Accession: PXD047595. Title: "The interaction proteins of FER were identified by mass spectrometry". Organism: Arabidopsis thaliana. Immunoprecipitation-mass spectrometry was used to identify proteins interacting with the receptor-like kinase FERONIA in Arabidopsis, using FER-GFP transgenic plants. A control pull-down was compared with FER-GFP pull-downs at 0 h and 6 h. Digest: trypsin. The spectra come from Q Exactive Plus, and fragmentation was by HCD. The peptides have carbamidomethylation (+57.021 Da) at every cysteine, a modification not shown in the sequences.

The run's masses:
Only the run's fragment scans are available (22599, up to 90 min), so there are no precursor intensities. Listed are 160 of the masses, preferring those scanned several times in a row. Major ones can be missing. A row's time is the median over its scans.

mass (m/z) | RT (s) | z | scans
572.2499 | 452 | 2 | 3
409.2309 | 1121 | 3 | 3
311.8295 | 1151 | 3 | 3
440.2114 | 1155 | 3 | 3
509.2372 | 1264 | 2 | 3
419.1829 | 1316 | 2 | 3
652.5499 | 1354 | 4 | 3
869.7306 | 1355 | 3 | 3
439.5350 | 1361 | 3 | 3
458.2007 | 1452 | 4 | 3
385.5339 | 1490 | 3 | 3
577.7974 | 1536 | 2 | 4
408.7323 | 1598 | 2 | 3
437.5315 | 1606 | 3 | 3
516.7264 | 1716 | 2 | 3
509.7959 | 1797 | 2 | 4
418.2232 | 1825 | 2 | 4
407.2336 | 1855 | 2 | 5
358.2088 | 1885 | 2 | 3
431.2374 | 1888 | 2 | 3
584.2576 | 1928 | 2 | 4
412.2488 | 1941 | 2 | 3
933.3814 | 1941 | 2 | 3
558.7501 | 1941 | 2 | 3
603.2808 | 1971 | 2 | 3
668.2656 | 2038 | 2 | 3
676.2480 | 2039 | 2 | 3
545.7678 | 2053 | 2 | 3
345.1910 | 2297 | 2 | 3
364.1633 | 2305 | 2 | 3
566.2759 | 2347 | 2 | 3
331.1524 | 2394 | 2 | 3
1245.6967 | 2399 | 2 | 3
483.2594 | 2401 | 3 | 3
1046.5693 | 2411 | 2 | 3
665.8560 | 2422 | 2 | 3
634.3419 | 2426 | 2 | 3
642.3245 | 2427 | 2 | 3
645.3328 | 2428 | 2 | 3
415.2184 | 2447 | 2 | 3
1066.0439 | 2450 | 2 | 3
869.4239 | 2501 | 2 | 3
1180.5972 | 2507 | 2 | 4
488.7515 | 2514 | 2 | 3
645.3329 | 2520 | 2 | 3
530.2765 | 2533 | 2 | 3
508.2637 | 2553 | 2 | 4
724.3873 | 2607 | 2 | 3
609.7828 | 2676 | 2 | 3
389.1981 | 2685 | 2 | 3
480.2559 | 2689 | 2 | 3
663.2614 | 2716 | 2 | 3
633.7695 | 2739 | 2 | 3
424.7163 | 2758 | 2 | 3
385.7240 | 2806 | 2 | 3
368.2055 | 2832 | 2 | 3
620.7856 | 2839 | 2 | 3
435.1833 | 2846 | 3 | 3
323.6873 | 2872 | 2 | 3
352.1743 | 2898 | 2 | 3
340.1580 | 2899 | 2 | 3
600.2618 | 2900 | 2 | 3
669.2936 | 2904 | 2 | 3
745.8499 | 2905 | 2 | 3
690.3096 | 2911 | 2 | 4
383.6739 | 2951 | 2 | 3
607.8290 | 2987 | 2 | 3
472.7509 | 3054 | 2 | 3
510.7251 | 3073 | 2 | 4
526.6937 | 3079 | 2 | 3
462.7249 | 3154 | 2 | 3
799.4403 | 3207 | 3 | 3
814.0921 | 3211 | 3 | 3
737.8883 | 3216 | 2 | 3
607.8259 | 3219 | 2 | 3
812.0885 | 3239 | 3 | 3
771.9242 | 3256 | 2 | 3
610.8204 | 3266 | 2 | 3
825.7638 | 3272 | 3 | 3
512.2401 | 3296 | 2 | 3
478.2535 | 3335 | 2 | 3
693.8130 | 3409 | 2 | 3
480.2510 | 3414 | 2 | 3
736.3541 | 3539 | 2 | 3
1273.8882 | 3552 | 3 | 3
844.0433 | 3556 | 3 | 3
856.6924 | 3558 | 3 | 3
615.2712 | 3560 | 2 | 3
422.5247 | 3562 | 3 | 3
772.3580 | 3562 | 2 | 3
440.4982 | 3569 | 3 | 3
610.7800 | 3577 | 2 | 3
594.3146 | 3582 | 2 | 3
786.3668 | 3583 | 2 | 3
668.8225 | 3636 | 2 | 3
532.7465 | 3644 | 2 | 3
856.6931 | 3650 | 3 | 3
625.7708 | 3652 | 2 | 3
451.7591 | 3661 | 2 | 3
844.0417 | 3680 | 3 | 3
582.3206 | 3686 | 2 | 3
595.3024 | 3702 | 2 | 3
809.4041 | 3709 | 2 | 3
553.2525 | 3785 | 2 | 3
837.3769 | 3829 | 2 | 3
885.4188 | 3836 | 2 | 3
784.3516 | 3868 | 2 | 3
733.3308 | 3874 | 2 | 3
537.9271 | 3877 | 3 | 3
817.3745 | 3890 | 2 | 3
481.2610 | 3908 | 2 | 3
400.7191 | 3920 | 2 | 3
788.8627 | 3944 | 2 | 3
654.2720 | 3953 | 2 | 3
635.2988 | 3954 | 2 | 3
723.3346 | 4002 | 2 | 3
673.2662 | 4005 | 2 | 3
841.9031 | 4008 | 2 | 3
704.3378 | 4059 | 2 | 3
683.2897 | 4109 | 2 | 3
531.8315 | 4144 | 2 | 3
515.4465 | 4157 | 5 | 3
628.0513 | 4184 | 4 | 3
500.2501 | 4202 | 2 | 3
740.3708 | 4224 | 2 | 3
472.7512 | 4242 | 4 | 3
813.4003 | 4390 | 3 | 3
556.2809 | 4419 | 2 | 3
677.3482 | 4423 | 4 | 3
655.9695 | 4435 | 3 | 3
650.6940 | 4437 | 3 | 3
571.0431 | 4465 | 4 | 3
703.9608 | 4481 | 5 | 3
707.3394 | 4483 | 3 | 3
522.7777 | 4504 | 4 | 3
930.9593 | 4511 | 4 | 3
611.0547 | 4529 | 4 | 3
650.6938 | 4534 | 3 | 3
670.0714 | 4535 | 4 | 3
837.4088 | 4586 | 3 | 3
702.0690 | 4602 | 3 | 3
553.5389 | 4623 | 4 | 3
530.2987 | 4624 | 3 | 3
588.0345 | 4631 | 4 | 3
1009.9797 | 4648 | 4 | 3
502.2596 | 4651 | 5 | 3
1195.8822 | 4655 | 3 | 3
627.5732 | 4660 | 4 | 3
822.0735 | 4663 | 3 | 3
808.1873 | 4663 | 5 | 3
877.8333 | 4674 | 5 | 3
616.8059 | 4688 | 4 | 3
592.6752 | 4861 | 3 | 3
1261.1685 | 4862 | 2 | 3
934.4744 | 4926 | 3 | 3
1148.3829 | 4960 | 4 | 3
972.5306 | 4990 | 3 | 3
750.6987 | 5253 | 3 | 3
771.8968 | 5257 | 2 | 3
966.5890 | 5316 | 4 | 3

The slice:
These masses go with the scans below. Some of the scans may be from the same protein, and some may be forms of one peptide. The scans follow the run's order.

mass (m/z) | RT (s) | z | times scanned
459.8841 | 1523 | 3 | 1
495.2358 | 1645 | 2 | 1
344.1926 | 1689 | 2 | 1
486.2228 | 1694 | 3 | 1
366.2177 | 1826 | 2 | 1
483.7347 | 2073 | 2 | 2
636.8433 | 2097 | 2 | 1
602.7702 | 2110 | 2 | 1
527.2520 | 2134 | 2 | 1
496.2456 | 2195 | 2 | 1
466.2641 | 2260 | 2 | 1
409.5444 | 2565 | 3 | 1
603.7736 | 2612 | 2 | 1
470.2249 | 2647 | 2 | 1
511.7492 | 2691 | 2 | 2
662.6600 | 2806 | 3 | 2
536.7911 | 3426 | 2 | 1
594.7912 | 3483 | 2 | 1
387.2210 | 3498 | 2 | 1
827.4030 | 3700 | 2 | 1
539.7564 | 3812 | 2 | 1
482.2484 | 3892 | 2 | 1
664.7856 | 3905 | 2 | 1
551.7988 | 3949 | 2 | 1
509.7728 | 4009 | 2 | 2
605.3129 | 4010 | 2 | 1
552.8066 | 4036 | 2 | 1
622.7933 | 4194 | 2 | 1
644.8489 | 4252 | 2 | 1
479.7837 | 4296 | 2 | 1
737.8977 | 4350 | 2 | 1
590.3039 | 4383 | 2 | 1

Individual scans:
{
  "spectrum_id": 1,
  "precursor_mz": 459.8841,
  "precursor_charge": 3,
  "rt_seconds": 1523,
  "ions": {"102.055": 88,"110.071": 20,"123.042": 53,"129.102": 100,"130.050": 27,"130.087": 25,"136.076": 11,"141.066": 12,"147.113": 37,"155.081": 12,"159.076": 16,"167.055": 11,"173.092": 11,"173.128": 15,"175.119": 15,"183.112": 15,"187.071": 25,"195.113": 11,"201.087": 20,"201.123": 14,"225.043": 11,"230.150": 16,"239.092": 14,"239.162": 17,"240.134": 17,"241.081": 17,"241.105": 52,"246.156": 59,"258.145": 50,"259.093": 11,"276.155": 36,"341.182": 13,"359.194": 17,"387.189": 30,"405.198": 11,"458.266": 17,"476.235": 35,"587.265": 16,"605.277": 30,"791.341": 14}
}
Peak assignments: 147.113: y1 | 276.155: y2 | 405.198: y3 | 476.235: y4 | 605.277: y5 | 791.341: y7 | 230.150: b2 | 359.194: b3 | 387.189: b7++ | 129.102: y1-H2O | 130.087: y1-NH3 | 258.145: y2-H2O | 587.265: y5-H2O | 341.182: b3-H2O | 102.055: imm. E
Possible identities:
1) TKEVEGEEAEEK, 0.99
From: H/ACA ribonucleoprotein complex subunit 4 (CBF5, Q9LD90)

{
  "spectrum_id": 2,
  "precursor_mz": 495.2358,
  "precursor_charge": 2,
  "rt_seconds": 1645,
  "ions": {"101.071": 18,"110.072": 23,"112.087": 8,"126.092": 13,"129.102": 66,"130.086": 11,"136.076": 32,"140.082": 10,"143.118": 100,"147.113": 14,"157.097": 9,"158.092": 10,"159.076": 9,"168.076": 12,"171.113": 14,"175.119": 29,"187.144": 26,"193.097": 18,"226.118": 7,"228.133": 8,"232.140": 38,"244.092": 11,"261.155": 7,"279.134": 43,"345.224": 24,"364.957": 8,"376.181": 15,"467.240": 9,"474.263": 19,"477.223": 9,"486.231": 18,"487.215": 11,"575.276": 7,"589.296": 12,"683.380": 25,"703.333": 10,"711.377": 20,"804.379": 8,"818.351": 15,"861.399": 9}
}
Peak assignments: 175.119: y1 | 232.140: y2 | 345.224: y3 | 474.263: y4 | 589.296: y5 | 703.333: y6 | 804.379: y7 | 861.399: y8 | 168.076: b2-H2O | 101.071: a1 | 158.092: a2 | 486.231: precursor-H2O++ | 112.087: imm. R-NH3
Possible identities:
1) QGTNDEIGR, 0.99
From: Elongation factor Tu, mitochondrial (TUFA, Q9ZT91)

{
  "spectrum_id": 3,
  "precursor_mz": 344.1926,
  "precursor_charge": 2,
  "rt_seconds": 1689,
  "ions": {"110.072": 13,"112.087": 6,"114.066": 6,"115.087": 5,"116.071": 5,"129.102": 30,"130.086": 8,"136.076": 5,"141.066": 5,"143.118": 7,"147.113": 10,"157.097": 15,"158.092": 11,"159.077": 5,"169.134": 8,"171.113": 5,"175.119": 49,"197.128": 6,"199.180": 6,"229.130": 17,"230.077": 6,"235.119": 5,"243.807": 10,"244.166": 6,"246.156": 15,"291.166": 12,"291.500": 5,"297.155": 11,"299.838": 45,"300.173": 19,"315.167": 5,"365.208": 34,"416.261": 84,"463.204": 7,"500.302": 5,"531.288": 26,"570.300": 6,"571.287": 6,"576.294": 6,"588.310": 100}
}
Peak assignments: 175.119: y1 | 246.156: y2 | 416.261: y4 | 531.288: y5 | 588.310: y6 | 157.097: b2 | 158.092: y1-NH3 | 229.130: y2-NH3 | 570.300: y6-H2O | 571.287: y6-NH3 | 129.102: a2 | 143.118: internal GI-CO | 171.113: internal GI | 230.077: internal GDG | 112.087: imm. R-NH3
Possible identities:
1) VGDGIAR, 0.99
From: ATP synthase subunit alpha, chloroplastic (atpA, P56757)

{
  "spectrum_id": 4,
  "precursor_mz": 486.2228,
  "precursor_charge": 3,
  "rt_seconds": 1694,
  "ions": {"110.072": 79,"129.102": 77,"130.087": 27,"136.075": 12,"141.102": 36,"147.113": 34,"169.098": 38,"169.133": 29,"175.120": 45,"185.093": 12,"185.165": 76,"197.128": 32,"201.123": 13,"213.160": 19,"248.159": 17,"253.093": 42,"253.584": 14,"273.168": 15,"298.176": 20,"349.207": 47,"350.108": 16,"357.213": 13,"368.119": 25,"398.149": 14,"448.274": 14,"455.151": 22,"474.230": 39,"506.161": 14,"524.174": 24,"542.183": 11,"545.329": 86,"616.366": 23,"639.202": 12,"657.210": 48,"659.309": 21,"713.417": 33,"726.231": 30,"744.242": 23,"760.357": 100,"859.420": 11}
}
Peak assignments: 147.113: y1 | 248.159: y2 | 349.207: y3 | 448.274: y4 | 545.329: y5 | 273.168: y5++ | 616.366: y6 | 713.417: y7 | 357.213: y7++ | 253.093: b2 | 368.119: b3 | 455.151: b4 | 542.183: b5 | 657.210: b6 | 744.242: b7 | 129.102: y1-H2O | 130.087: y1-NH3 | 350.108: b3-H2O | 524.174: b5-H2O | 639.202: b6-H2O | 726.231: b7-H2O | 141.102: internal PA-CO | 169.098: internal PA | 169.133: internal PV-CO | 185.093: internal SP | 197.128: internal PV | 201.123: internal VT | 298.176: internal PVT | 110.072: imm. H
Possible identities:
1) HDDSSDSPAPVTTK, 0.99
From: H/ACA ribonucleoprotein complex subunit 4 (CBF5, Q9LD90)

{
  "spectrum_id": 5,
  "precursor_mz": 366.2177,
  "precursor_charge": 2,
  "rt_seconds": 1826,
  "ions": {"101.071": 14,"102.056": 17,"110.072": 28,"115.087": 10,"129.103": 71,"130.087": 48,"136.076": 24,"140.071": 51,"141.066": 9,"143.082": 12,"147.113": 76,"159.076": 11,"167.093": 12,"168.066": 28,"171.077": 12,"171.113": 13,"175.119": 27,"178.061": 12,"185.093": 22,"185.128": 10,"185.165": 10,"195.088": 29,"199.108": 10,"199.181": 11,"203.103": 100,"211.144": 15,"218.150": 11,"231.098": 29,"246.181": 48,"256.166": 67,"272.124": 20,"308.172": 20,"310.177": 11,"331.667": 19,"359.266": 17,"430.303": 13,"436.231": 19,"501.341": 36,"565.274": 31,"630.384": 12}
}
Peak assignments: 147.113: y1 | 246.181: y2 | 359.266: y3 | 430.303: y4 | 501.341: y5 | 630.384: y6 | 231.098: b2 | 129.103: y1-H2O | 130.087: y1-NH3 | 203.103: a2 | 256.166: internal AAL | 272.124: internal EAA | 102.056: imm. E
Possible identities:
1) TEAALVK, 0.99
From: Myrosinase 1 (TGG1, P37702)

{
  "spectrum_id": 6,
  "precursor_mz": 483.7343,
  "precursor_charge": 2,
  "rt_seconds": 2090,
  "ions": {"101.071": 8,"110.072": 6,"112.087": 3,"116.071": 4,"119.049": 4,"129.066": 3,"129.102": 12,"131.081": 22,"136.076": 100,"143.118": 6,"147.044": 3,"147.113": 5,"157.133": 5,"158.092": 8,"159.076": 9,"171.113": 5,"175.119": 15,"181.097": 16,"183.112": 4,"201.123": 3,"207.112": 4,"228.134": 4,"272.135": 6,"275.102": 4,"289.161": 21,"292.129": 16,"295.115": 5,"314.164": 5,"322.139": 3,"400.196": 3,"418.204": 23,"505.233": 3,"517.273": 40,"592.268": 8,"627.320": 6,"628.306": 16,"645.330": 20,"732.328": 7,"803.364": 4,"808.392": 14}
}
Peak assignments: 175.119: y1 | 289.161: y3 | 418.204: y4 | 517.273: y5 | 645.330: y6 | 808.392: y7 | 159.076: b2 | 322.139: b3 | 158.092: y1-NH3 | 272.135: y3-NH3 | 400.196: y4-H2O | 627.320: y6-H2O | 628.306: y6-NH3 | 314.164: y6-H2O++ | 131.081: a2 | 228.134: internal QV | 292.129: internal YQ | 101.071: imm. Q | 112.087: imm. R-NH3 | 136.076: imm. Y
Possible identities:
1) SAYQVEGGR, 0.99
From: Myrosinase 1 (TGG1, P37702)

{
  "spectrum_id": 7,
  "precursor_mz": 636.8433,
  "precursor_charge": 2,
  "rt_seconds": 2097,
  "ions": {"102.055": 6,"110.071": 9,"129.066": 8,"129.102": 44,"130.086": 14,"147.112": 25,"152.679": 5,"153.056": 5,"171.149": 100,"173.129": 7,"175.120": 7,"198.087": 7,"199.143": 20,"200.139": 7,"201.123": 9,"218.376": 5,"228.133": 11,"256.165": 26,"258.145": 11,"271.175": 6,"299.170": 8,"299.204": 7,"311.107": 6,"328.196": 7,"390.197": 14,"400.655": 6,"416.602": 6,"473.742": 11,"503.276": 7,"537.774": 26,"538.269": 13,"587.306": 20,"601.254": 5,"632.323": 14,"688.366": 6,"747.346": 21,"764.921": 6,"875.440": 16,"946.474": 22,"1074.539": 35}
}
Peak assignments: 147.112: y1 | 390.197: y3 | 503.276: y4 | 632.323: y5 | 747.346: y6 | 875.440: y7 | 946.474: y8 | 473.742: y8++ | 1074.539: y10 | 537.774: y10++ | 587.306: y11++ | 199.143: b2 | 256.165: b3 | 129.102: y1-H2O | 130.086: y1-NH3 | 258.145: y2-H2O | 171.149: a2 | 129.066: internal GA | 200.139: internal AK | 228.133: internal IN | 271.175: internal AAK | 299.170: internal VGAA | 328.196: internal GAAK | 102.055: imm. E
Possible identities:
1) VVGAAKDEINEK, 0.99
From: Thioredoxin H5 (TRX5, Q39241)

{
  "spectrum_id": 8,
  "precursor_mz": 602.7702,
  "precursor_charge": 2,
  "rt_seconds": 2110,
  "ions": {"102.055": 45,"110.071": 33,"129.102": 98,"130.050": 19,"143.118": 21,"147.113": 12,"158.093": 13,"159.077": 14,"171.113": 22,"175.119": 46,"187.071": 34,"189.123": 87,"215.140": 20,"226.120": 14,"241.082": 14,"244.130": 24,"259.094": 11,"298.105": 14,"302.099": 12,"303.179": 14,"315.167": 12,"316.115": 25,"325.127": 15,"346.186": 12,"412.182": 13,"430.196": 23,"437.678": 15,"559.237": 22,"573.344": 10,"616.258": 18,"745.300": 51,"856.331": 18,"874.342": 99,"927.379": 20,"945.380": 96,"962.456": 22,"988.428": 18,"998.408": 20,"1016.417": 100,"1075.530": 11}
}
Peak assignments: 189.123: y2 | 244.130: b2 | 430.196: b4 | 559.237: b5 | 616.258: b6 | 745.300: b7 | 874.342: b8 | 437.678: b8++ | 945.380: b9 | 1016.417: b10 | 171.113: y2-H2O | 226.120: b2-H2O | 412.182: b4-H2O | 856.331: b8-H2O | 998.408: b10-H2O | 988.428: a10 | 159.077: internal GE-CO | 187.071: internal GE | 241.082: internal EE-H2O | 259.094: internal EE | 298.105: internal GEE-H2O | 302.099: internal DGE | 316.115: internal GEE | 102.055: imm. E
Possible identities:
1) KDGEEGEEAAVA, 0.99
From: Small ribosomal subunit protein eS8z (RPS8A, Q93VG5)

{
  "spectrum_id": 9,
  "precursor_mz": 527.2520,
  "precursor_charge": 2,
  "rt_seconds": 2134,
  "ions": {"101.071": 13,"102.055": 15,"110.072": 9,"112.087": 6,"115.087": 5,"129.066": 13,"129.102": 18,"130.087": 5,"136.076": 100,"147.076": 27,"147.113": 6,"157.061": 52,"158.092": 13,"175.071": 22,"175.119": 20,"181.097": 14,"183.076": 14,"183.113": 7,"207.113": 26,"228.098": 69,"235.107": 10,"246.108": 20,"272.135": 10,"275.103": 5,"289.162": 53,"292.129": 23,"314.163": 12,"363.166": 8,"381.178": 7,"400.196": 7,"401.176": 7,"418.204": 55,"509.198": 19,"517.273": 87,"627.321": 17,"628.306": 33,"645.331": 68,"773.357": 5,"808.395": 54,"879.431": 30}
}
Compared with scan 6, the neutral mass is about 87.04 Da heavier. The peaks in common include scan 6's y1, y3, y4, y5, y6 and y7. Shifted by that mass: that scan's b2 to 246.108 (b3 here).
Peak assignments: 175.119: y1 | 289.162: y3 | 418.204: y4 | 517.273: y5 | 645.331: y6 | 808.395: y7 | 879.431: y8 | 175.071: b2 | 246.108: b3 | 158.092: y1-NH3 | 272.135: y3-NH3 | 400.196: y4-H2O | 401.176: y4-NH3 | 627.321: y6-H2O | 628.306: y6-NH3 | 314.163: y6-H2O++ | 157.061: b2-H2O | 228.098: b3-H2O | 147.076: a2 | 207.113: internal AY-CO | 235.107: internal AY | 292.129: internal YQ | 363.166: internal AYQ | 101.071: imm. Q | 102.055: imm. E | 112.087: imm. R-NH3 | 136.076: imm. Y
Possible identities:
1) SSAYQVEGGR, 0.99
From: Myrosinase 1 (TGG1, P37702)

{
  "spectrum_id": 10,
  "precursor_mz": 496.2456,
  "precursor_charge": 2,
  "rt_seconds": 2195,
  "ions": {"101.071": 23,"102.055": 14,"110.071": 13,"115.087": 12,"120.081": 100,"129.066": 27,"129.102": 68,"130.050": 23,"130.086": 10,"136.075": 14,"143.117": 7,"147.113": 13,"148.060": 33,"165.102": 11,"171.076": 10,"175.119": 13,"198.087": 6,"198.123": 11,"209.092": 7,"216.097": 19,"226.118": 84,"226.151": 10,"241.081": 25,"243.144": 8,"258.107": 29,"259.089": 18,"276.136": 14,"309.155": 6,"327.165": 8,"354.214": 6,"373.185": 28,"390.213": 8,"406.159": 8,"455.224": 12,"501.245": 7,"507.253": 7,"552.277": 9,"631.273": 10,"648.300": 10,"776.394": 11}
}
Peak assignments: 148.060: y1 | 648.300: y5 | 776.394: y6 | 216.097: b2 | 130.050: y1-H2O | 258.107: y2-H2O | 259.089: y2-NH3 | 406.159: y3-NH3 | 631.273: y5-NH3 | 198.087: b2-H2O | 327.165: b3-NH3 | 552.277: b5-NH3 | 354.214: internal KPQ | 373.185: internal PQF | 501.245: internal PQFQ | 101.071: imm. Q | 102.055: imm. E | 120.081: imm. F
Possible identities:
1) TNKPQFQE, 0.70
From: ATP synthase subunit alpha, chloroplastic (atpA, P56757), if the peptide is right

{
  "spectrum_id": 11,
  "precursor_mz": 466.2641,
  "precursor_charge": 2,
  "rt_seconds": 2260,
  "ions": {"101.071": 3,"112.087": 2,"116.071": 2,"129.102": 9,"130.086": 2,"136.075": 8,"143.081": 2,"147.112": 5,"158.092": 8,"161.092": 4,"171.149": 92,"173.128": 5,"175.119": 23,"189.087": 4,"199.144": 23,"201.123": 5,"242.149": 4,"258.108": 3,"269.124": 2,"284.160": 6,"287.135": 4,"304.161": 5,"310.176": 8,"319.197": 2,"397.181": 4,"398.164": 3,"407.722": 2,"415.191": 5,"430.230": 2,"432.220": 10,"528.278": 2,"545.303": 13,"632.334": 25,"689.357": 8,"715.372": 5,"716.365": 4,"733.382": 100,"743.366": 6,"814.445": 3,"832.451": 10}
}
Peak assignments: 175.119: y1 | 304.161: y2 | 432.220: y3 | 545.303: y4 | 632.334: y5 | 733.382: y6 | 832.451: y7 | 199.144: b2 | 158.092: y1-NH3 | 287.135: y2-NH3 | 415.191: y3-NH3 | 528.278: y4-NH3 | 715.372: y6-H2O | 814.445: y7-H2O | 407.722: y7-H2O++ | 171.149: a2 | 161.092: internal TS-CO | 173.128: internal VT-CO | 189.087: internal TS | 201.123: internal VT | 242.149: internal LQ | 258.108: internal QE | 430.230: internal TSLQ | 101.071: imm. Q | 112.087: imm. R-NH3
Possible identities:
1) VVTSLQER, 0.99
From: ATP synthase subunit alpha, chloroplastic (atpA, P56757)

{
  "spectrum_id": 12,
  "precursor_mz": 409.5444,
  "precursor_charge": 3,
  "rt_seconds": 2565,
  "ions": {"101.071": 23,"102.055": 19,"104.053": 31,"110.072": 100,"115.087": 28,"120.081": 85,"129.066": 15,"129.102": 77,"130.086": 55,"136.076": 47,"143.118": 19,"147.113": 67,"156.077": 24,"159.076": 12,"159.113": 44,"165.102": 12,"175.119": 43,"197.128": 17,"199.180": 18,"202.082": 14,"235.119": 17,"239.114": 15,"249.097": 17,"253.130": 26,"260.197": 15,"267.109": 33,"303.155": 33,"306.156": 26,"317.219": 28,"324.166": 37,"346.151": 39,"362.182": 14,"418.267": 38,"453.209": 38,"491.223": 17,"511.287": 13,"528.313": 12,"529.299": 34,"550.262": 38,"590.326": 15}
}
Peak assignments: 147.113: y1 | 260.197: y2 | 317.219: y3 | 159.113: y3++ | 418.267: y4 | 324.166: b3 | 453.209: b4 | 550.262: b5 | 129.102: y1-H2O | 130.086: y1-NH3 | 528.313: y5-H2O | 529.299: y5-NH3 | 306.156: b3-H2O | 159.076: internal TG | 239.114: internal HE-CO | 249.097: internal HE-H2O | 267.109: internal HE | 101.071: imm. Q | 102.055: imm. E | 104.053: imm. M | 110.072: imm. H
Possible identities:
1) SVHEPMQTGLK, 0.99
From: ATP synthase subunit alpha, mitochondrial (ATPA, P92549)

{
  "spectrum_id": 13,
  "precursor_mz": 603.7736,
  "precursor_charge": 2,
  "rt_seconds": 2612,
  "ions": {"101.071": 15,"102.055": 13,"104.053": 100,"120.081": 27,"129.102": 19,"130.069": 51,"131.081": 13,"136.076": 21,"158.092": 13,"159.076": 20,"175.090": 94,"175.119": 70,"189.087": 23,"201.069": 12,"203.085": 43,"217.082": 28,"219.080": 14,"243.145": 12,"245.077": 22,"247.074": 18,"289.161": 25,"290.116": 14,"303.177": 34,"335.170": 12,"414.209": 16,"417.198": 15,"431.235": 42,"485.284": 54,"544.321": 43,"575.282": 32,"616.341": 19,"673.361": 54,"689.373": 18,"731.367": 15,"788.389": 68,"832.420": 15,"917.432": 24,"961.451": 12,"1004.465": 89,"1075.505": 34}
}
Peak assignments: 175.119: y1 | 303.177: y3 | 431.235: y4 | 544.321: y5 | 673.361: y6 | 788.389: y7 | 917.432: y8 | 1004.465: y9 | 1075.505: y10 | 203.085: b2 | 290.116: b3 | 158.092: y1-NH3 | 414.209: y4-NH3 | 175.090: a2 | 131.081: internal AS-CO | 159.076: internal AS | 189.087: internal SE-CO | 217.082: internal SE | 245.077: internal ED | 101.071: imm. Q | 102.055: imm. E | 104.053: imm. M
Possible identities:
1) MASEDEIQGAR, 0.99
From: Protein CHAPERONE-LIKE PROTEIN OF POR1, chloroplastic (C24_LOCUS15357, A0A5S9XJR6)

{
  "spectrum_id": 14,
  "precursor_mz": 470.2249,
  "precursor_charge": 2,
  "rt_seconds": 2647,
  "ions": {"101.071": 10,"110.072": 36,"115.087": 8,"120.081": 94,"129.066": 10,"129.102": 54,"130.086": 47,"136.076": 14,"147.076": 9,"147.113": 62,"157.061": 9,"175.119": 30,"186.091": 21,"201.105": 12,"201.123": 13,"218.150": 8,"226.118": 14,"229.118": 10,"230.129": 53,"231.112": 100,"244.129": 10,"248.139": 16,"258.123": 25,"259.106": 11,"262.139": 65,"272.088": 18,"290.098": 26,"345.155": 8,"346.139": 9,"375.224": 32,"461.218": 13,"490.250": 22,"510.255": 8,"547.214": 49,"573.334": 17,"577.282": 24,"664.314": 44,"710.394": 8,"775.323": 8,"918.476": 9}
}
Peak assignments: 147.113: y1 | 262.139: y2 | 375.224: y3 | 490.250: y4 | 577.282: y5 | 664.314: y6 | 129.102: y1-H2O | 130.086: y1-NH3 | 244.129: y2-H2O | 258.123: b2-H2O | 259.106: b2-NH3 | 345.155: b3-H2O | 346.139: b3-NH3 | 547.214: b5-H2O | 775.323: b7-H2O | 101.071: a1 | 248.139: a2 | 461.218: precursor-H2O++ | 201.123: internal DL-CO | 229.118: internal DL | 272.088: internal SSD-H2O | 290.098: internal SSD | 120.081: imm. F
Possible identities:
1) QFSSDLDK, 0.99
From: ATP synthase subunit alpha, chloroplastic (atpA, P56757)

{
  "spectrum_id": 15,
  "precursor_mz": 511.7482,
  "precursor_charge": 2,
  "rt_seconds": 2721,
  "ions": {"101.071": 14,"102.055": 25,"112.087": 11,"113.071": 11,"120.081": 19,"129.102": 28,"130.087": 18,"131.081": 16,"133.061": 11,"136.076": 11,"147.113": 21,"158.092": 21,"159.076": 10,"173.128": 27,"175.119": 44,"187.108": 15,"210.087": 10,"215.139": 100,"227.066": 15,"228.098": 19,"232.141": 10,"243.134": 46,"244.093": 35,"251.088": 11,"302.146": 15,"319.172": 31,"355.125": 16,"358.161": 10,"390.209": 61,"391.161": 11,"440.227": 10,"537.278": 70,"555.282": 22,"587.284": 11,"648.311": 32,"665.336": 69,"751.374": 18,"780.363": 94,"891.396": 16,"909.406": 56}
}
Peak assignments: 175.119: y1 | 232.141: y2 | 319.172: y3 | 390.209: y4 | 537.278: y5 | 665.336: y6 | 780.363: y7 | 909.406: y8 | 243.134: b2 | 358.161: b3 | 158.092: y1-NH3 | 302.146: y3-NH3 | 648.311: y6-NH3 | 891.396: y8-H2O | 215.139: a2 | 131.081: internal AS-CO | 159.076: internal AS | 244.093: internal DQ | 391.161: internal DQF | 101.071: imm. Q | 102.055: imm. E | 112.087: imm. R-NH3 | 120.081: imm. F
Possible identities:
1) IEDQFASGR, 0.99
From: Small ribosomal subunit protein eS8z (RPS8A, Q93VG5)

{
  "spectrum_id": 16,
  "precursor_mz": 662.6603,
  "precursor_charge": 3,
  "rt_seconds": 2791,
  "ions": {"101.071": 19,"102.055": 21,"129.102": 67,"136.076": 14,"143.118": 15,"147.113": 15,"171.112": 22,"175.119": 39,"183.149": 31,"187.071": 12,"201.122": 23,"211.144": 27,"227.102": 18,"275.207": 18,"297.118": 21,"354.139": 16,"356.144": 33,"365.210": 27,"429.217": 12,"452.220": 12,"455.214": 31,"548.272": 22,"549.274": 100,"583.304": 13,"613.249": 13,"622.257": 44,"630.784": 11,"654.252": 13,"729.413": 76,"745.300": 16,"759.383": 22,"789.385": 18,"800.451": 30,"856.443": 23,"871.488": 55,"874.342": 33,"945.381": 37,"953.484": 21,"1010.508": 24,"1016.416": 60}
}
Against scan 8, the neutral mass is about 781.43 Da heavier. Shared peaks include scan 8's b7, b8, b9 and b10.
Peak assignments: 147.113: y1 | 275.207: y2 | 729.413: y6 | 365.210: y6++ | 800.451: y7 | 871.488: y8 | 745.300: b7 | 874.342: b8 | 945.381: b9 | 1016.416: b10 | 129.102: y1-H2O | 227.102: b2-NH3 | 356.144: internal PEE | 455.214: internal PEEV | 583.304: internal PEEVK | 102.055: imm. E
Possible identities:
1) KDGEEGEEAAVAAPEEVKK, 0.99
From: Small ribosomal subunit protein eS8z (RPS8A, Q93VG5)

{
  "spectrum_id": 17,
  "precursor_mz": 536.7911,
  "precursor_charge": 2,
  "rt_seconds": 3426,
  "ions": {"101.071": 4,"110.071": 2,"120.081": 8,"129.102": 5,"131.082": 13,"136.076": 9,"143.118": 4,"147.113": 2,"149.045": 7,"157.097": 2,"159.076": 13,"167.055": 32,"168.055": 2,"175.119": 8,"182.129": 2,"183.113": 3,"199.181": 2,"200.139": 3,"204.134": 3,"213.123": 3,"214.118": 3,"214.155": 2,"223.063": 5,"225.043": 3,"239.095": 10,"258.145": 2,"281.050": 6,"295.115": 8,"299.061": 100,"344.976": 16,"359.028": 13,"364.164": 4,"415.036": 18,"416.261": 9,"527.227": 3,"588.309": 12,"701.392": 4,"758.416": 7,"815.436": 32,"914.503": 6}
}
Peak assignments: 175.119: y1 | 416.261: y3 | 588.309: y5 | 701.392: y6 | 758.416: y7 | 815.436: y8 | 914.503: y9 | 159.076: b2 | 258.145: b3 | 131.082: a2 | 214.118: internal VGG | 101.071: imm. Q
Possible identities:
1) SAVGGLGDQIR, 0.99
From: 26S proteasome regulatory subunit 10B homolog A (RPT4A, Q9SEI3) (or a close relative)

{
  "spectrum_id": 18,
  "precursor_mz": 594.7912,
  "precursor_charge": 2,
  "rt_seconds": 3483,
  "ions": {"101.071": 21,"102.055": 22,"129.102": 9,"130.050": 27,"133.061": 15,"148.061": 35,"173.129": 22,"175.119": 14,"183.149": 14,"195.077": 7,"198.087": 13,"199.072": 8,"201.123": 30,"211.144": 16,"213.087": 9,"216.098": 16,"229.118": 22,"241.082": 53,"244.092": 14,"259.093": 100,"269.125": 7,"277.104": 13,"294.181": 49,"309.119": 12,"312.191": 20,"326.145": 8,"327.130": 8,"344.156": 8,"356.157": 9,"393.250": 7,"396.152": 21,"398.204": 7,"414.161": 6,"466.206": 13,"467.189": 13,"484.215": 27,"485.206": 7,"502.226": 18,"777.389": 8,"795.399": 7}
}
Peak assignments: 148.061: y1 | 277.104: y2 | 216.098: b2 | 344.156: b3 | 502.226: b5 | 130.050: y1-H2O | 259.093: y2-H2O | 198.087: b2-H2O | 199.072: b2-NH3 | 326.145: b3-H2O | 327.130: b3-NH3 | 414.161: b4-NH3 | 484.215: b5-H2O | 795.399: b8-H2O | 101.071: a1 | 173.129: internal TV-CO | 183.149: internal PL-CO | 201.123: internal TV | 211.144: internal PL | 229.118: internal VE | 294.181: internal PLT-H2O | 312.191: internal PLT | 102.055: imm. E
Possible identities:
1) QSQSAPLTVEE, 0.99
From: ATP synthase subunit alpha, chloroplastic (atpA, P56757)

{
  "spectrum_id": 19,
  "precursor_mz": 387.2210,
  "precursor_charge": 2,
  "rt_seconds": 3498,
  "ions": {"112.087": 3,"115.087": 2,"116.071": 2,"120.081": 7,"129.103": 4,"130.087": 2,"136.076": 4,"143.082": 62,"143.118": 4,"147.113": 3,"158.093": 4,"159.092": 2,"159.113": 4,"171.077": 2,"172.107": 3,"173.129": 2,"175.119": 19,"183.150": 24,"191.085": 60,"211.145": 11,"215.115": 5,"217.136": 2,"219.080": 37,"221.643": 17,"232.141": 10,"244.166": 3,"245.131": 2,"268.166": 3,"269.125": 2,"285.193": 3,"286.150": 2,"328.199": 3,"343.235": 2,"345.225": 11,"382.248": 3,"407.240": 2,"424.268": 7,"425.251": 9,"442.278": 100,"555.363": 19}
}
Peak assignments: 175.119: y1 | 232.141: y2 | 345.225: y3 | 442.278: y4 | 221.643: y4++ | 555.363: y5 | 219.080: b2 | 158.093: y1-NH3 | 215.115: y2-NH3 | 328.199: y3-NH3 | 424.268: y4-H2O | 425.251: y4-NH3 | 191.085: a2 | 183.150: internal IP-CO | 211.145: internal IP | 217.136: internal MI-CO | 245.131: internal MI | 268.166: internal PIG | 112.087: imm. R-NH3
Possible identities:
1) SMIPIGR, 0.99
From: ATP synthase subunit alpha, chloroplastic (atpA, P56757)

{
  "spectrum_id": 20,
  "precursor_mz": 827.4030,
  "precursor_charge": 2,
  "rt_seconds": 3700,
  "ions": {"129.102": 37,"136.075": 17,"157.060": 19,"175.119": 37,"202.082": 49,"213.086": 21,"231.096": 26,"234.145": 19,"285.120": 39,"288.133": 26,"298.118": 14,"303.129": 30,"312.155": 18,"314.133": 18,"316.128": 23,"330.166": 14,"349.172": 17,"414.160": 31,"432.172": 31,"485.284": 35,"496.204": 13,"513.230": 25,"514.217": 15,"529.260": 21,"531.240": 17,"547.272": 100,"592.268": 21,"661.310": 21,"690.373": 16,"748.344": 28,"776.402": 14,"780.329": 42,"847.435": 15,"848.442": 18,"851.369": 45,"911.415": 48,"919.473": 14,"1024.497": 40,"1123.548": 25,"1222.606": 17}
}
Peak assignments: 234.145: y2 | 349.172: y3 | 547.272: y5 | 661.310: y6 | 748.344: y7 | 911.415: y8 | 1024.497: y9 | 1123.548: y10 | 202.082: b2 | 303.129: b3 | 432.172: b4 | 531.240: b5 | 129.102: y1-H2O | 529.260: y5-H2O | 285.120: b3-H2O | 414.160: b4-H2O | 513.230: b5-H2O | 514.217: b5-NH3 | 213.086: internal TE-H2O | 231.096: internal TE | 312.155: internal TEV-H2O | 314.133: internal PTD | 330.166: internal TEV | 136.075: imm. Y
Possible identities:
1) SNTEVVIYSNPTDSK, 0.99
From: Proline-rich protein 3 (PRP3, Q9LZJ7)

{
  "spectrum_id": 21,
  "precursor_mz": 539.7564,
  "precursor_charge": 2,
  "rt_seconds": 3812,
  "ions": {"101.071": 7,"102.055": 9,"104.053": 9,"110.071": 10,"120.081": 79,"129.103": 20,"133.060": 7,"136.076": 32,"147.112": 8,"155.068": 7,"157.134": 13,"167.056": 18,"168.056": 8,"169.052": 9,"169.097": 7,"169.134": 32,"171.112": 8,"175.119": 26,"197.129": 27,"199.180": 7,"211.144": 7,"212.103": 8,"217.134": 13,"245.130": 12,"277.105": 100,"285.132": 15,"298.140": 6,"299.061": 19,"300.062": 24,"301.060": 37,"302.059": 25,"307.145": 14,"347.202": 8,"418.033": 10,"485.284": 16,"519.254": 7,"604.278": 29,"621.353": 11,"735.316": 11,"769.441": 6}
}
Peak assignments: 147.112: y1 | 307.145: y2 | 604.278: y5 | 735.316: y6 | 245.130: b2 | 129.103: y1-H2O | 217.134: a2 | 298.140: internal PAE | 102.055: imm. E | 104.053: imm. M | 120.081: imm. F
Possible identities:
1) FPVMPAECK, 0.99
From: Xyloglucan endotransglucosylase/hydrolase protein 4 (XTH4, Q39099)

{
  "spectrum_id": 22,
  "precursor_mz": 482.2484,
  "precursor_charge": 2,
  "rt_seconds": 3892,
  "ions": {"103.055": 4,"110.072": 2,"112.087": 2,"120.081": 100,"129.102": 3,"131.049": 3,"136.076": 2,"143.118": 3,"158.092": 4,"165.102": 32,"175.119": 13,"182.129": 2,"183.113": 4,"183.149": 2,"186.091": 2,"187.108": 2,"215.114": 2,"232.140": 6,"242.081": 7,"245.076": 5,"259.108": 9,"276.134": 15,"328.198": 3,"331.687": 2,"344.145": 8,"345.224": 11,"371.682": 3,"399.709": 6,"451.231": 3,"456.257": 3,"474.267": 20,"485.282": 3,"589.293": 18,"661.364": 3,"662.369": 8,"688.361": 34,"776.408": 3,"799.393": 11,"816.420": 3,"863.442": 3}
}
Peak assignments: 175.119: y1 | 232.140: y2 | 345.224: y3 | 474.267: y4 | 589.293: y5 | 688.361: y6 | 816.420: y7 | 276.134: b2 | 158.092: y1-NH3 | 215.114: y2-NH3 | 328.198: y3-NH3 | 456.257: y4-H2O | 799.393: y7-NH3 | 399.709: y7-H2O++ | 259.108: b2-NH3 | 245.076: internal DE | 344.145: internal VDE | 112.087: imm. R-NH3 | 120.081: imm. F
Possible identities:
1) FQVDEIGR, 0.99
From: ATP synthase subunit alpha, mitochondrial (ATPA, P92549)

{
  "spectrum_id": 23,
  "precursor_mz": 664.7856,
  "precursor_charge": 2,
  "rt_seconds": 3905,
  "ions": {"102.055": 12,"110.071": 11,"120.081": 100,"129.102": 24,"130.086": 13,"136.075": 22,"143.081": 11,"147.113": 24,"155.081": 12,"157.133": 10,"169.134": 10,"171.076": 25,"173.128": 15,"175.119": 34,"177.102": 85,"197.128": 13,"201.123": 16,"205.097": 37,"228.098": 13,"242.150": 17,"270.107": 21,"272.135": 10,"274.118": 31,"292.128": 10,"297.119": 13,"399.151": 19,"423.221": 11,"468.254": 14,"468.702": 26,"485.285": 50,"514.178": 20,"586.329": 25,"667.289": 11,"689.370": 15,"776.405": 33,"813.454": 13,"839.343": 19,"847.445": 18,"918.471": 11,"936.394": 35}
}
Peak assignments: 147.113: y1 | 423.221: y3 | 667.289: y5 | 839.343: y7 | 936.394: y8 | 468.702: y8++ | 205.097: b2 | 292.128: b3 | 129.102: y1-H2O | 130.086: y1-NH3 | 274.118: b3-H2O | 177.102: a2 | 155.081: internal PG | 270.107: internal PGD | 399.151: internal PGDE | 514.178: internal PGDED | 102.055: imm. E | 120.081: imm. F
Possible identities:
1) GFSTPGDEDFEK, 0.99
From: Myrosinase 1 (TGG1, P37702)

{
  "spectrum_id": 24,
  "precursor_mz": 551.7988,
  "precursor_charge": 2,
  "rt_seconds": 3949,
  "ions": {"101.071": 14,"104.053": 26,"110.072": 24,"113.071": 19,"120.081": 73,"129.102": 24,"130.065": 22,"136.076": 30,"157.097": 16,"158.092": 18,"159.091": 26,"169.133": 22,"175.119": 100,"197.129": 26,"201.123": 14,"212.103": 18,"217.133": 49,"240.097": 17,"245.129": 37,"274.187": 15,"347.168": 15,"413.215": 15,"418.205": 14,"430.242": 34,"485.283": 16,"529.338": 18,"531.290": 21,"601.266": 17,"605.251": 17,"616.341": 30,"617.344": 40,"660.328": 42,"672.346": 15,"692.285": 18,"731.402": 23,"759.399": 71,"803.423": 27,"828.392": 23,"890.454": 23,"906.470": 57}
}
Peak assignments: 175.119: y1 | 274.187: y2 | 531.290: y4 | 660.328: y5 | 759.399: y6 | 906.470: y7 | 197.129: b2 | 158.092: y1-NH3 | 169.133: a2 | 101.071: imm. Q | 120.081: imm. F
Possible identities:
1) VPFVEEQVR, 0.99
From: Protein PLASTID TRANSCRIPTIONALLY ACTIVE 7 (PTAC7, Q8VZV9)

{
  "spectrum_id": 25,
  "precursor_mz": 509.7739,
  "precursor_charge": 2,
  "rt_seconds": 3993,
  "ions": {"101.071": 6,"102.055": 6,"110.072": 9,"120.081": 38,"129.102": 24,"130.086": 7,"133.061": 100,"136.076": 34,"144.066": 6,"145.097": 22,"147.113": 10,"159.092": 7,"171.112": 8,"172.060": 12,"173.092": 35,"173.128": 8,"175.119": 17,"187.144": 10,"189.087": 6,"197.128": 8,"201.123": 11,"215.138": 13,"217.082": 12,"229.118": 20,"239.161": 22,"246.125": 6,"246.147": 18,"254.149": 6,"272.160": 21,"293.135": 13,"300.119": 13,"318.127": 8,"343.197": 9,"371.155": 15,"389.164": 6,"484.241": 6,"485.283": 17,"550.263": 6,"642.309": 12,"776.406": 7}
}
Peak assignments: 133.061: y1 | 246.147: y2 | 173.092: b2 | 272.160: b3 | 343.197: b4 | 229.118: y2-NH3 | 254.149: b3-H2O | 642.309: b7-H2O | 145.097: a2 | 300.119: internal TDT-H2O | 318.127: internal TDT | 389.164: internal ATDT
Possible identities:
1) TAVATDTILN, 0.99
From: ATP synthase subunit alpha, chloroplastic (atpA, P56757)

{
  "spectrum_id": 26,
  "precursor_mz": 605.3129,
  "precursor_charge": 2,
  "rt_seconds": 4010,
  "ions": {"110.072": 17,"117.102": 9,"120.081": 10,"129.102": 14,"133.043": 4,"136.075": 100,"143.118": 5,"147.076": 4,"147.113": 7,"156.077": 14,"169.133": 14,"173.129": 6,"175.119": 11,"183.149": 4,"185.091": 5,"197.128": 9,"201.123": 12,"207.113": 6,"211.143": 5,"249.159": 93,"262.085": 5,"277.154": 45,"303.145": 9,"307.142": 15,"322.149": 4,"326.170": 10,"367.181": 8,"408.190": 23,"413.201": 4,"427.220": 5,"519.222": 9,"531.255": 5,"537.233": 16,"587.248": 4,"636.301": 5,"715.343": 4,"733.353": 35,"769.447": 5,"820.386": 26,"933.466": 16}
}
Peak assignments: 147.113: y1 | 307.142: y2 | 408.190: y3 | 537.233: y4 | 636.301: y5 | 733.353: y6 | 367.181: y6++ | 820.386: y7 | 933.466: y8 | 277.154: b2 | 129.102: y1-H2O | 519.222: y4-H2O | 715.343: y6-H2O | 249.159: a2 | 169.133: internal PV-CO | 173.129: internal LS-CO | 185.091: internal SP | 197.128: internal PV | 201.123: internal LS | 262.085: internal TC | 326.170: internal PVE | 413.201: internal SPVE | 427.220: internal PVET | 587.248: internal PVETC | 133.043: imm. C(cam) | 136.075: imm. Y
Possible identities:
1) LYLSPVETCK, 0.99
From: Proline-rich protein 3 (PRP3, Q9LZJ7)

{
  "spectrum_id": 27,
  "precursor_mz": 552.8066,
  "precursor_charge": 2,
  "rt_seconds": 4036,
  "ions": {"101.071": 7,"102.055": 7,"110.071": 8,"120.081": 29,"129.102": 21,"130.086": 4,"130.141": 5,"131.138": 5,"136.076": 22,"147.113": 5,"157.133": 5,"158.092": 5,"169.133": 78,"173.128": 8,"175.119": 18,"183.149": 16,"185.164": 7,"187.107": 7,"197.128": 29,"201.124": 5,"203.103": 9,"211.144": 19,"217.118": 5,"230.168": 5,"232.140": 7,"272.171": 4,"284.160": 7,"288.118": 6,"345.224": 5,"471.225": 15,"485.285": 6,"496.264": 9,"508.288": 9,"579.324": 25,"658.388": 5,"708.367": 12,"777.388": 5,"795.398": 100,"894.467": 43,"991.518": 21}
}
Peak assignments: 175.119: y1 | 232.140: y2 | 345.224: y3 | 508.288: y4 | 579.324: y5 | 708.367: y6 | 795.398: y7 | 894.467: y8 | 991.518: y9 | 496.264: y9++ | 211.144: b2 | 158.092: y1-NH3 | 777.388: y7-H2O | 183.149: a2 | 169.133: internal PV-CO | 187.107: internal VS | 197.128: internal PV | 284.160: internal PVS | 288.118: internal SEA | 102.055: imm. E | 136.076: imm. Y
Possible identities:
1) IPVSEAYLGR, 0.99
From: ATP synthase subunit alpha, chloroplastic (atpA, P56757)

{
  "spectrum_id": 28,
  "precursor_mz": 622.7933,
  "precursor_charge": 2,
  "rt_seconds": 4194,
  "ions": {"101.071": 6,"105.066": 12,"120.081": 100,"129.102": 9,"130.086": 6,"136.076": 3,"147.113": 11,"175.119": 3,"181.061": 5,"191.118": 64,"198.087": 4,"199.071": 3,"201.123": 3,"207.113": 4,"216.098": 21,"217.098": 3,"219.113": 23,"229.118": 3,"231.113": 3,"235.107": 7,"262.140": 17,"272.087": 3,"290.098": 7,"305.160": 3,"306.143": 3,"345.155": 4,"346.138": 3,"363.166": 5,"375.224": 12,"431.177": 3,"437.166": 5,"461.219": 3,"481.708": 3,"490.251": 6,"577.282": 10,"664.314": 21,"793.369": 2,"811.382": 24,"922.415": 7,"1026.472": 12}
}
Against scan 14, this peptide measures about 305.14 Da heavier. Shared peaks include that scan's y1, y2, y3, y4, y5 and y6.
Peak assignments: 147.113: y1 | 262.140: y2 | 375.224: y3 | 490.251: y4 | 577.282: y5 | 664.314: y6 | 811.382: y7 | 1026.472: y9 | 219.113: b2 | 306.143: b3 | 129.102: y1-H2O | 130.086: y1-NH3 | 793.369: y7-H2O | 922.415: y8-NH3 | 461.219: y8-H2O++ | 191.118: a2 | 198.087: internal SQ-H2O | 201.123: internal DL-CO | 207.113: internal FS-CO | 216.098: internal SQ | 217.098: internal FS-H2O | 229.118: internal DL | 235.107: internal FS | 272.087: internal SSD-H2O | 290.098: internal SSD | 345.155: internal FSQ-H2O | 363.166: internal FSQ | 431.177: internal SDLD | 437.166: internal FSSD | 101.071: imm. Q | 120.081: imm. F
Possible identities:
1) AFSQFSSDLDK, 0.99
From: ATP synthase subunit alpha, chloroplastic (atpA, P56757)

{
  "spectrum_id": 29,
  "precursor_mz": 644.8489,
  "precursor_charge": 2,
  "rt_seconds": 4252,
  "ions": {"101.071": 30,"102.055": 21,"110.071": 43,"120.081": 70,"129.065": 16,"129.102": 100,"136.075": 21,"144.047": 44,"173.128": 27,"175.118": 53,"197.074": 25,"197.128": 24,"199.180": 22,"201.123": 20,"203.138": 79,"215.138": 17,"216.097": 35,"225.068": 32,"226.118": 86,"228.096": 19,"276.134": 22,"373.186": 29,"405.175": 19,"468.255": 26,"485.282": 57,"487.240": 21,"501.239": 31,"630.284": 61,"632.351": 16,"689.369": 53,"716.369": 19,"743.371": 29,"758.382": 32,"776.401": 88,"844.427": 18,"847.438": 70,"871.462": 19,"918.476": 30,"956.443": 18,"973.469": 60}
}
Peak assignments: 203.138: y2 | 216.097: b2 | 716.369: b6 | 844.427: b7 | 973.469: b8 | 487.240: b8++ | 956.443: b8-NH3 | 373.186: internal PQF | 405.175: internal FQE | 468.255: internal NKPQ | 630.284: internal PQFQE | 743.371: internal PQFQEI | 101.071: imm. Q | 102.055: imm. E | 120.081: imm. F
Possible identities:
1) TNKPQFQEIIA, 0.99
From: ATP synthase subunit alpha, chloroplastic (atpA, P56757)

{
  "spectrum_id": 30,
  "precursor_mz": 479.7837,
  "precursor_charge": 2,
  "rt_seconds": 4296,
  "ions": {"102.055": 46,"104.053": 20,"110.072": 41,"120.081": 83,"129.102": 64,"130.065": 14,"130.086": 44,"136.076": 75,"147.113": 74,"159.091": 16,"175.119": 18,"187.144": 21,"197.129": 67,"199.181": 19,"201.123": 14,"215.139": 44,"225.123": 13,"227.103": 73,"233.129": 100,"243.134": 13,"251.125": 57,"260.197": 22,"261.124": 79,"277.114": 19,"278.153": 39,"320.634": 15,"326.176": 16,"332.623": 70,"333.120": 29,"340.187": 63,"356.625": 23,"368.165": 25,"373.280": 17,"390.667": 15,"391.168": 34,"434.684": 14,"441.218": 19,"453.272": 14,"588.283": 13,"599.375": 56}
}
Peak assignments: 147.113: y1 | 260.197: y2 | 373.280: y3 | 599.375: y5 | 261.124: b2 | 129.102: y1-H2O | 130.086: y1-NH3 | 233.129: a2 | 340.187: internal PEI | 453.272: internal PEIL | 102.055: imm. E | 136.076: imm. Y
Possible identities:
1) PYVPEILK, 0.95
From: Proline-rich protein 3 (PRP3, Q9LZJ7) (or a close relative)

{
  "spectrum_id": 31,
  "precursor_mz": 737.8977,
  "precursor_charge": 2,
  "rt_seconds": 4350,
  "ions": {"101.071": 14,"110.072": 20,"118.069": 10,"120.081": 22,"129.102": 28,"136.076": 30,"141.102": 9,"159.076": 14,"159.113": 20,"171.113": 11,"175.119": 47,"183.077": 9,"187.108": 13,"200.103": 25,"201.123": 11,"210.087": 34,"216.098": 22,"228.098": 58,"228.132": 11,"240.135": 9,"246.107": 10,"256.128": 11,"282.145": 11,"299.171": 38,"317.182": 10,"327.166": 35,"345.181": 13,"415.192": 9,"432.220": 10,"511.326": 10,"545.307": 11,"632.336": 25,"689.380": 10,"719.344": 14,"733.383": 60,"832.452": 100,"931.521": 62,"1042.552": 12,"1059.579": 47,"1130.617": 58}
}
Against scan 11, this peptide measures about 543.27 Da heavier. Shared peaks include that scan's y1, y3, y4, y5, y6 and y7.
Peak assignments: 175.119: y1 | 432.220: y3 | 545.307: y4 | 632.336: y5 | 733.383: y6 | 832.452: y7 | 931.521: y8 | 1059.579: y9 | 1130.617: y10 | 159.076: b2 | 246.107: b3 | 415.192: y3-NH3 | 1042.552: y9-NH3 | 228.098: b3-H2O | 327.166: b4-H2O | 159.113: internal SV-CO | 171.113: internal VA | 187.108: internal SV | 200.103: internal AQ | 201.123: internal VT | 228.132: internal QV | 299.171: internal VAQ | 101.071: imm. Q
Possible identities:
1) ASSVAQVVTSLQER, 0.99
From: ATP synthase subunit alpha, chloroplastic (atpA, P56757)

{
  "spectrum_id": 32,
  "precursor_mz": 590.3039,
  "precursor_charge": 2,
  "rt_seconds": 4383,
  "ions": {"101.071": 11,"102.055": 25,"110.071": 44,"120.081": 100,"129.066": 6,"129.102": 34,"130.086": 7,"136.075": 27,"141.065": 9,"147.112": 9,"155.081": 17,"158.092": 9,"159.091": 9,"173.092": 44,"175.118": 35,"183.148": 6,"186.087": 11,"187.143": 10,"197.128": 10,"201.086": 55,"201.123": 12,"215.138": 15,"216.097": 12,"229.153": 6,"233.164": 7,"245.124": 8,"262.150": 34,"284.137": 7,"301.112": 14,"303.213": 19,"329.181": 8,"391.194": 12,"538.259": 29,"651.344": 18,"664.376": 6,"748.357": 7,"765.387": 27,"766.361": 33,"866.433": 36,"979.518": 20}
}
Peak assignments: 175.118: y1 | 262.150: y2 | 391.194: y3 | 538.259: y4 | 651.344: y5 | 765.387: y6 | 866.433: y7 | 979.518: y8 | 201.086: b2 | 158.092: y1-NH3 | 245.124: y2-NH3 | 748.357: y6-NH3 | 173.092: a2 | 187.143: internal LT-CO | 197.128: internal LT-H2O | 215.138: internal LT | 216.097: internal TN | 329.181: internal LTN | 102.055: imm. E | 120.081: imm. F
Possible identities:
1) AELTNLFESR, 0.99
From: ATP synthase subunit alpha, mitochondrial (ATPA, P92549)

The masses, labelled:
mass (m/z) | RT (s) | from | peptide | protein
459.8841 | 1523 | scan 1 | TKEVEGEEAEEK | CBF5
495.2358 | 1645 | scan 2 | QGTNDEIGR | TUFA
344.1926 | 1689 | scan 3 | VGDGIAR | atpA
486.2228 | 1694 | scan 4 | HDDSSDSPAPVTTK | CBF5
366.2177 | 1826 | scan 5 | TEAALVK | TGG1
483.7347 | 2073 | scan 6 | SAYQVEGGR | TGG1
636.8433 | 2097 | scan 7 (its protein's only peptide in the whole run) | VVGAAKDEINEK | TRX5 (rests on one peptide)
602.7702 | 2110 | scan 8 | KDGEEGEEAAVA | RPS8A
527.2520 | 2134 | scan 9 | SSAYQVEGGR | TGG1
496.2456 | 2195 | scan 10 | TNKPQFQE (uncertain) | atpA, if the peptide is right
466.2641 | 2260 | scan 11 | VVTSLQER | atpA
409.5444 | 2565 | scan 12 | SVHEPMQTGLK | ATPA
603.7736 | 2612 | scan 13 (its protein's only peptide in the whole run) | MASEDEIQGAR | Protein CHAPERONE-LIKE PROTEIN OF POR1, chloroplastic (A0A5S9XJR6) (rests on one peptide)
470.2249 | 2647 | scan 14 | QFSSDLDK | atpA
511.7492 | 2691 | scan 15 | IEDQFASGR | RPS8A
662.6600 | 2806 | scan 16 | KDGEEGEEAAVAAPEEVKK | RPS8A
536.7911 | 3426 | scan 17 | SAVGGLGDQIR | RPT4A (or a close relative)
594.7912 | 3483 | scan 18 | QSQSAPLTVEE | atpA
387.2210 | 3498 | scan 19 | SMIPIGR | atpA
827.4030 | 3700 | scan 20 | SNTEVVIYSNPTDSK | PRP3
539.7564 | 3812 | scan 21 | FPVMPAECK | XTH4
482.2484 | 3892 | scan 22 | FQVDEIGR | ATPA
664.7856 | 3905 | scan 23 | GFSTPGDEDFEK | TGG1
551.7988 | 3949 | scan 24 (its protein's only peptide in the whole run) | VPFVEEQVR | PTAC7 (rests on one peptide)
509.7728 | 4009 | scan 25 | TAVATDTILN | atpA
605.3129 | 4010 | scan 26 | LYLSPVETCK | PRP3
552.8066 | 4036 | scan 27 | IPVSEAYLGR | atpA
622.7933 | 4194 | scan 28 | AFSQFSSDLDK | atpA
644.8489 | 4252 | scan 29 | TNKPQFQEIIA | atpA
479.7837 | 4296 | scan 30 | PYVPEILK | PRP3 (or a close relative)
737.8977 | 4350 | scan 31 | ASSVAQVVTSLQER | atpA
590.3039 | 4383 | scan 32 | AELTNLFESR | ATPA

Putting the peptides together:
- Scans 1 and 4: 2 peptides of H/ACA ribonucleoprotein complex subunit 4 (CBF5, Q9LD90). These scans cover residues 444-457 and 461-472 of its 565 residues.
- Scans 3, 11, 14, 18, 19, 25, 27, 28, 29 and 31: 10 peptides of ATP synthase subunit alpha, chloroplastic (atpA, P56757). These scans cover residues 35-41, 98-107, 156-162, 177-186, 203-216, 395-405, 423-433 and 467-477 of its 507 residues. Scan 10 may belong here too.
- Scans 5, 6, 9 and 23: 4 peptides of Myrosinase 1 (TGG1, P37702). These scans cover residues 53-62, 331-337 and 422-433 of its 541 residues.
- Scans 8, 15 and 16: 3 peptides of Small ribosomal subunit protein eS8z (RPS8A, Q93VG5). These scans cover residues 134-152 and 173-181 of its 222 residues.
- Scans 12, 22 and 32: 3 peptides of ATP synthase subunit alpha, mitochondrial (ATPA, P92549). These scans cover residues 8-17, 25-32 and 143-153 of its 507 residues.
- Scans 20, 26 and 30: 3 peptides of Proline-rich protein 3 (PRP3, Q9LZJ7). These scans cover residues 179-186, 221-235 and 255-264 of its 313 residues. 1 of the peptides could also come from a close relative.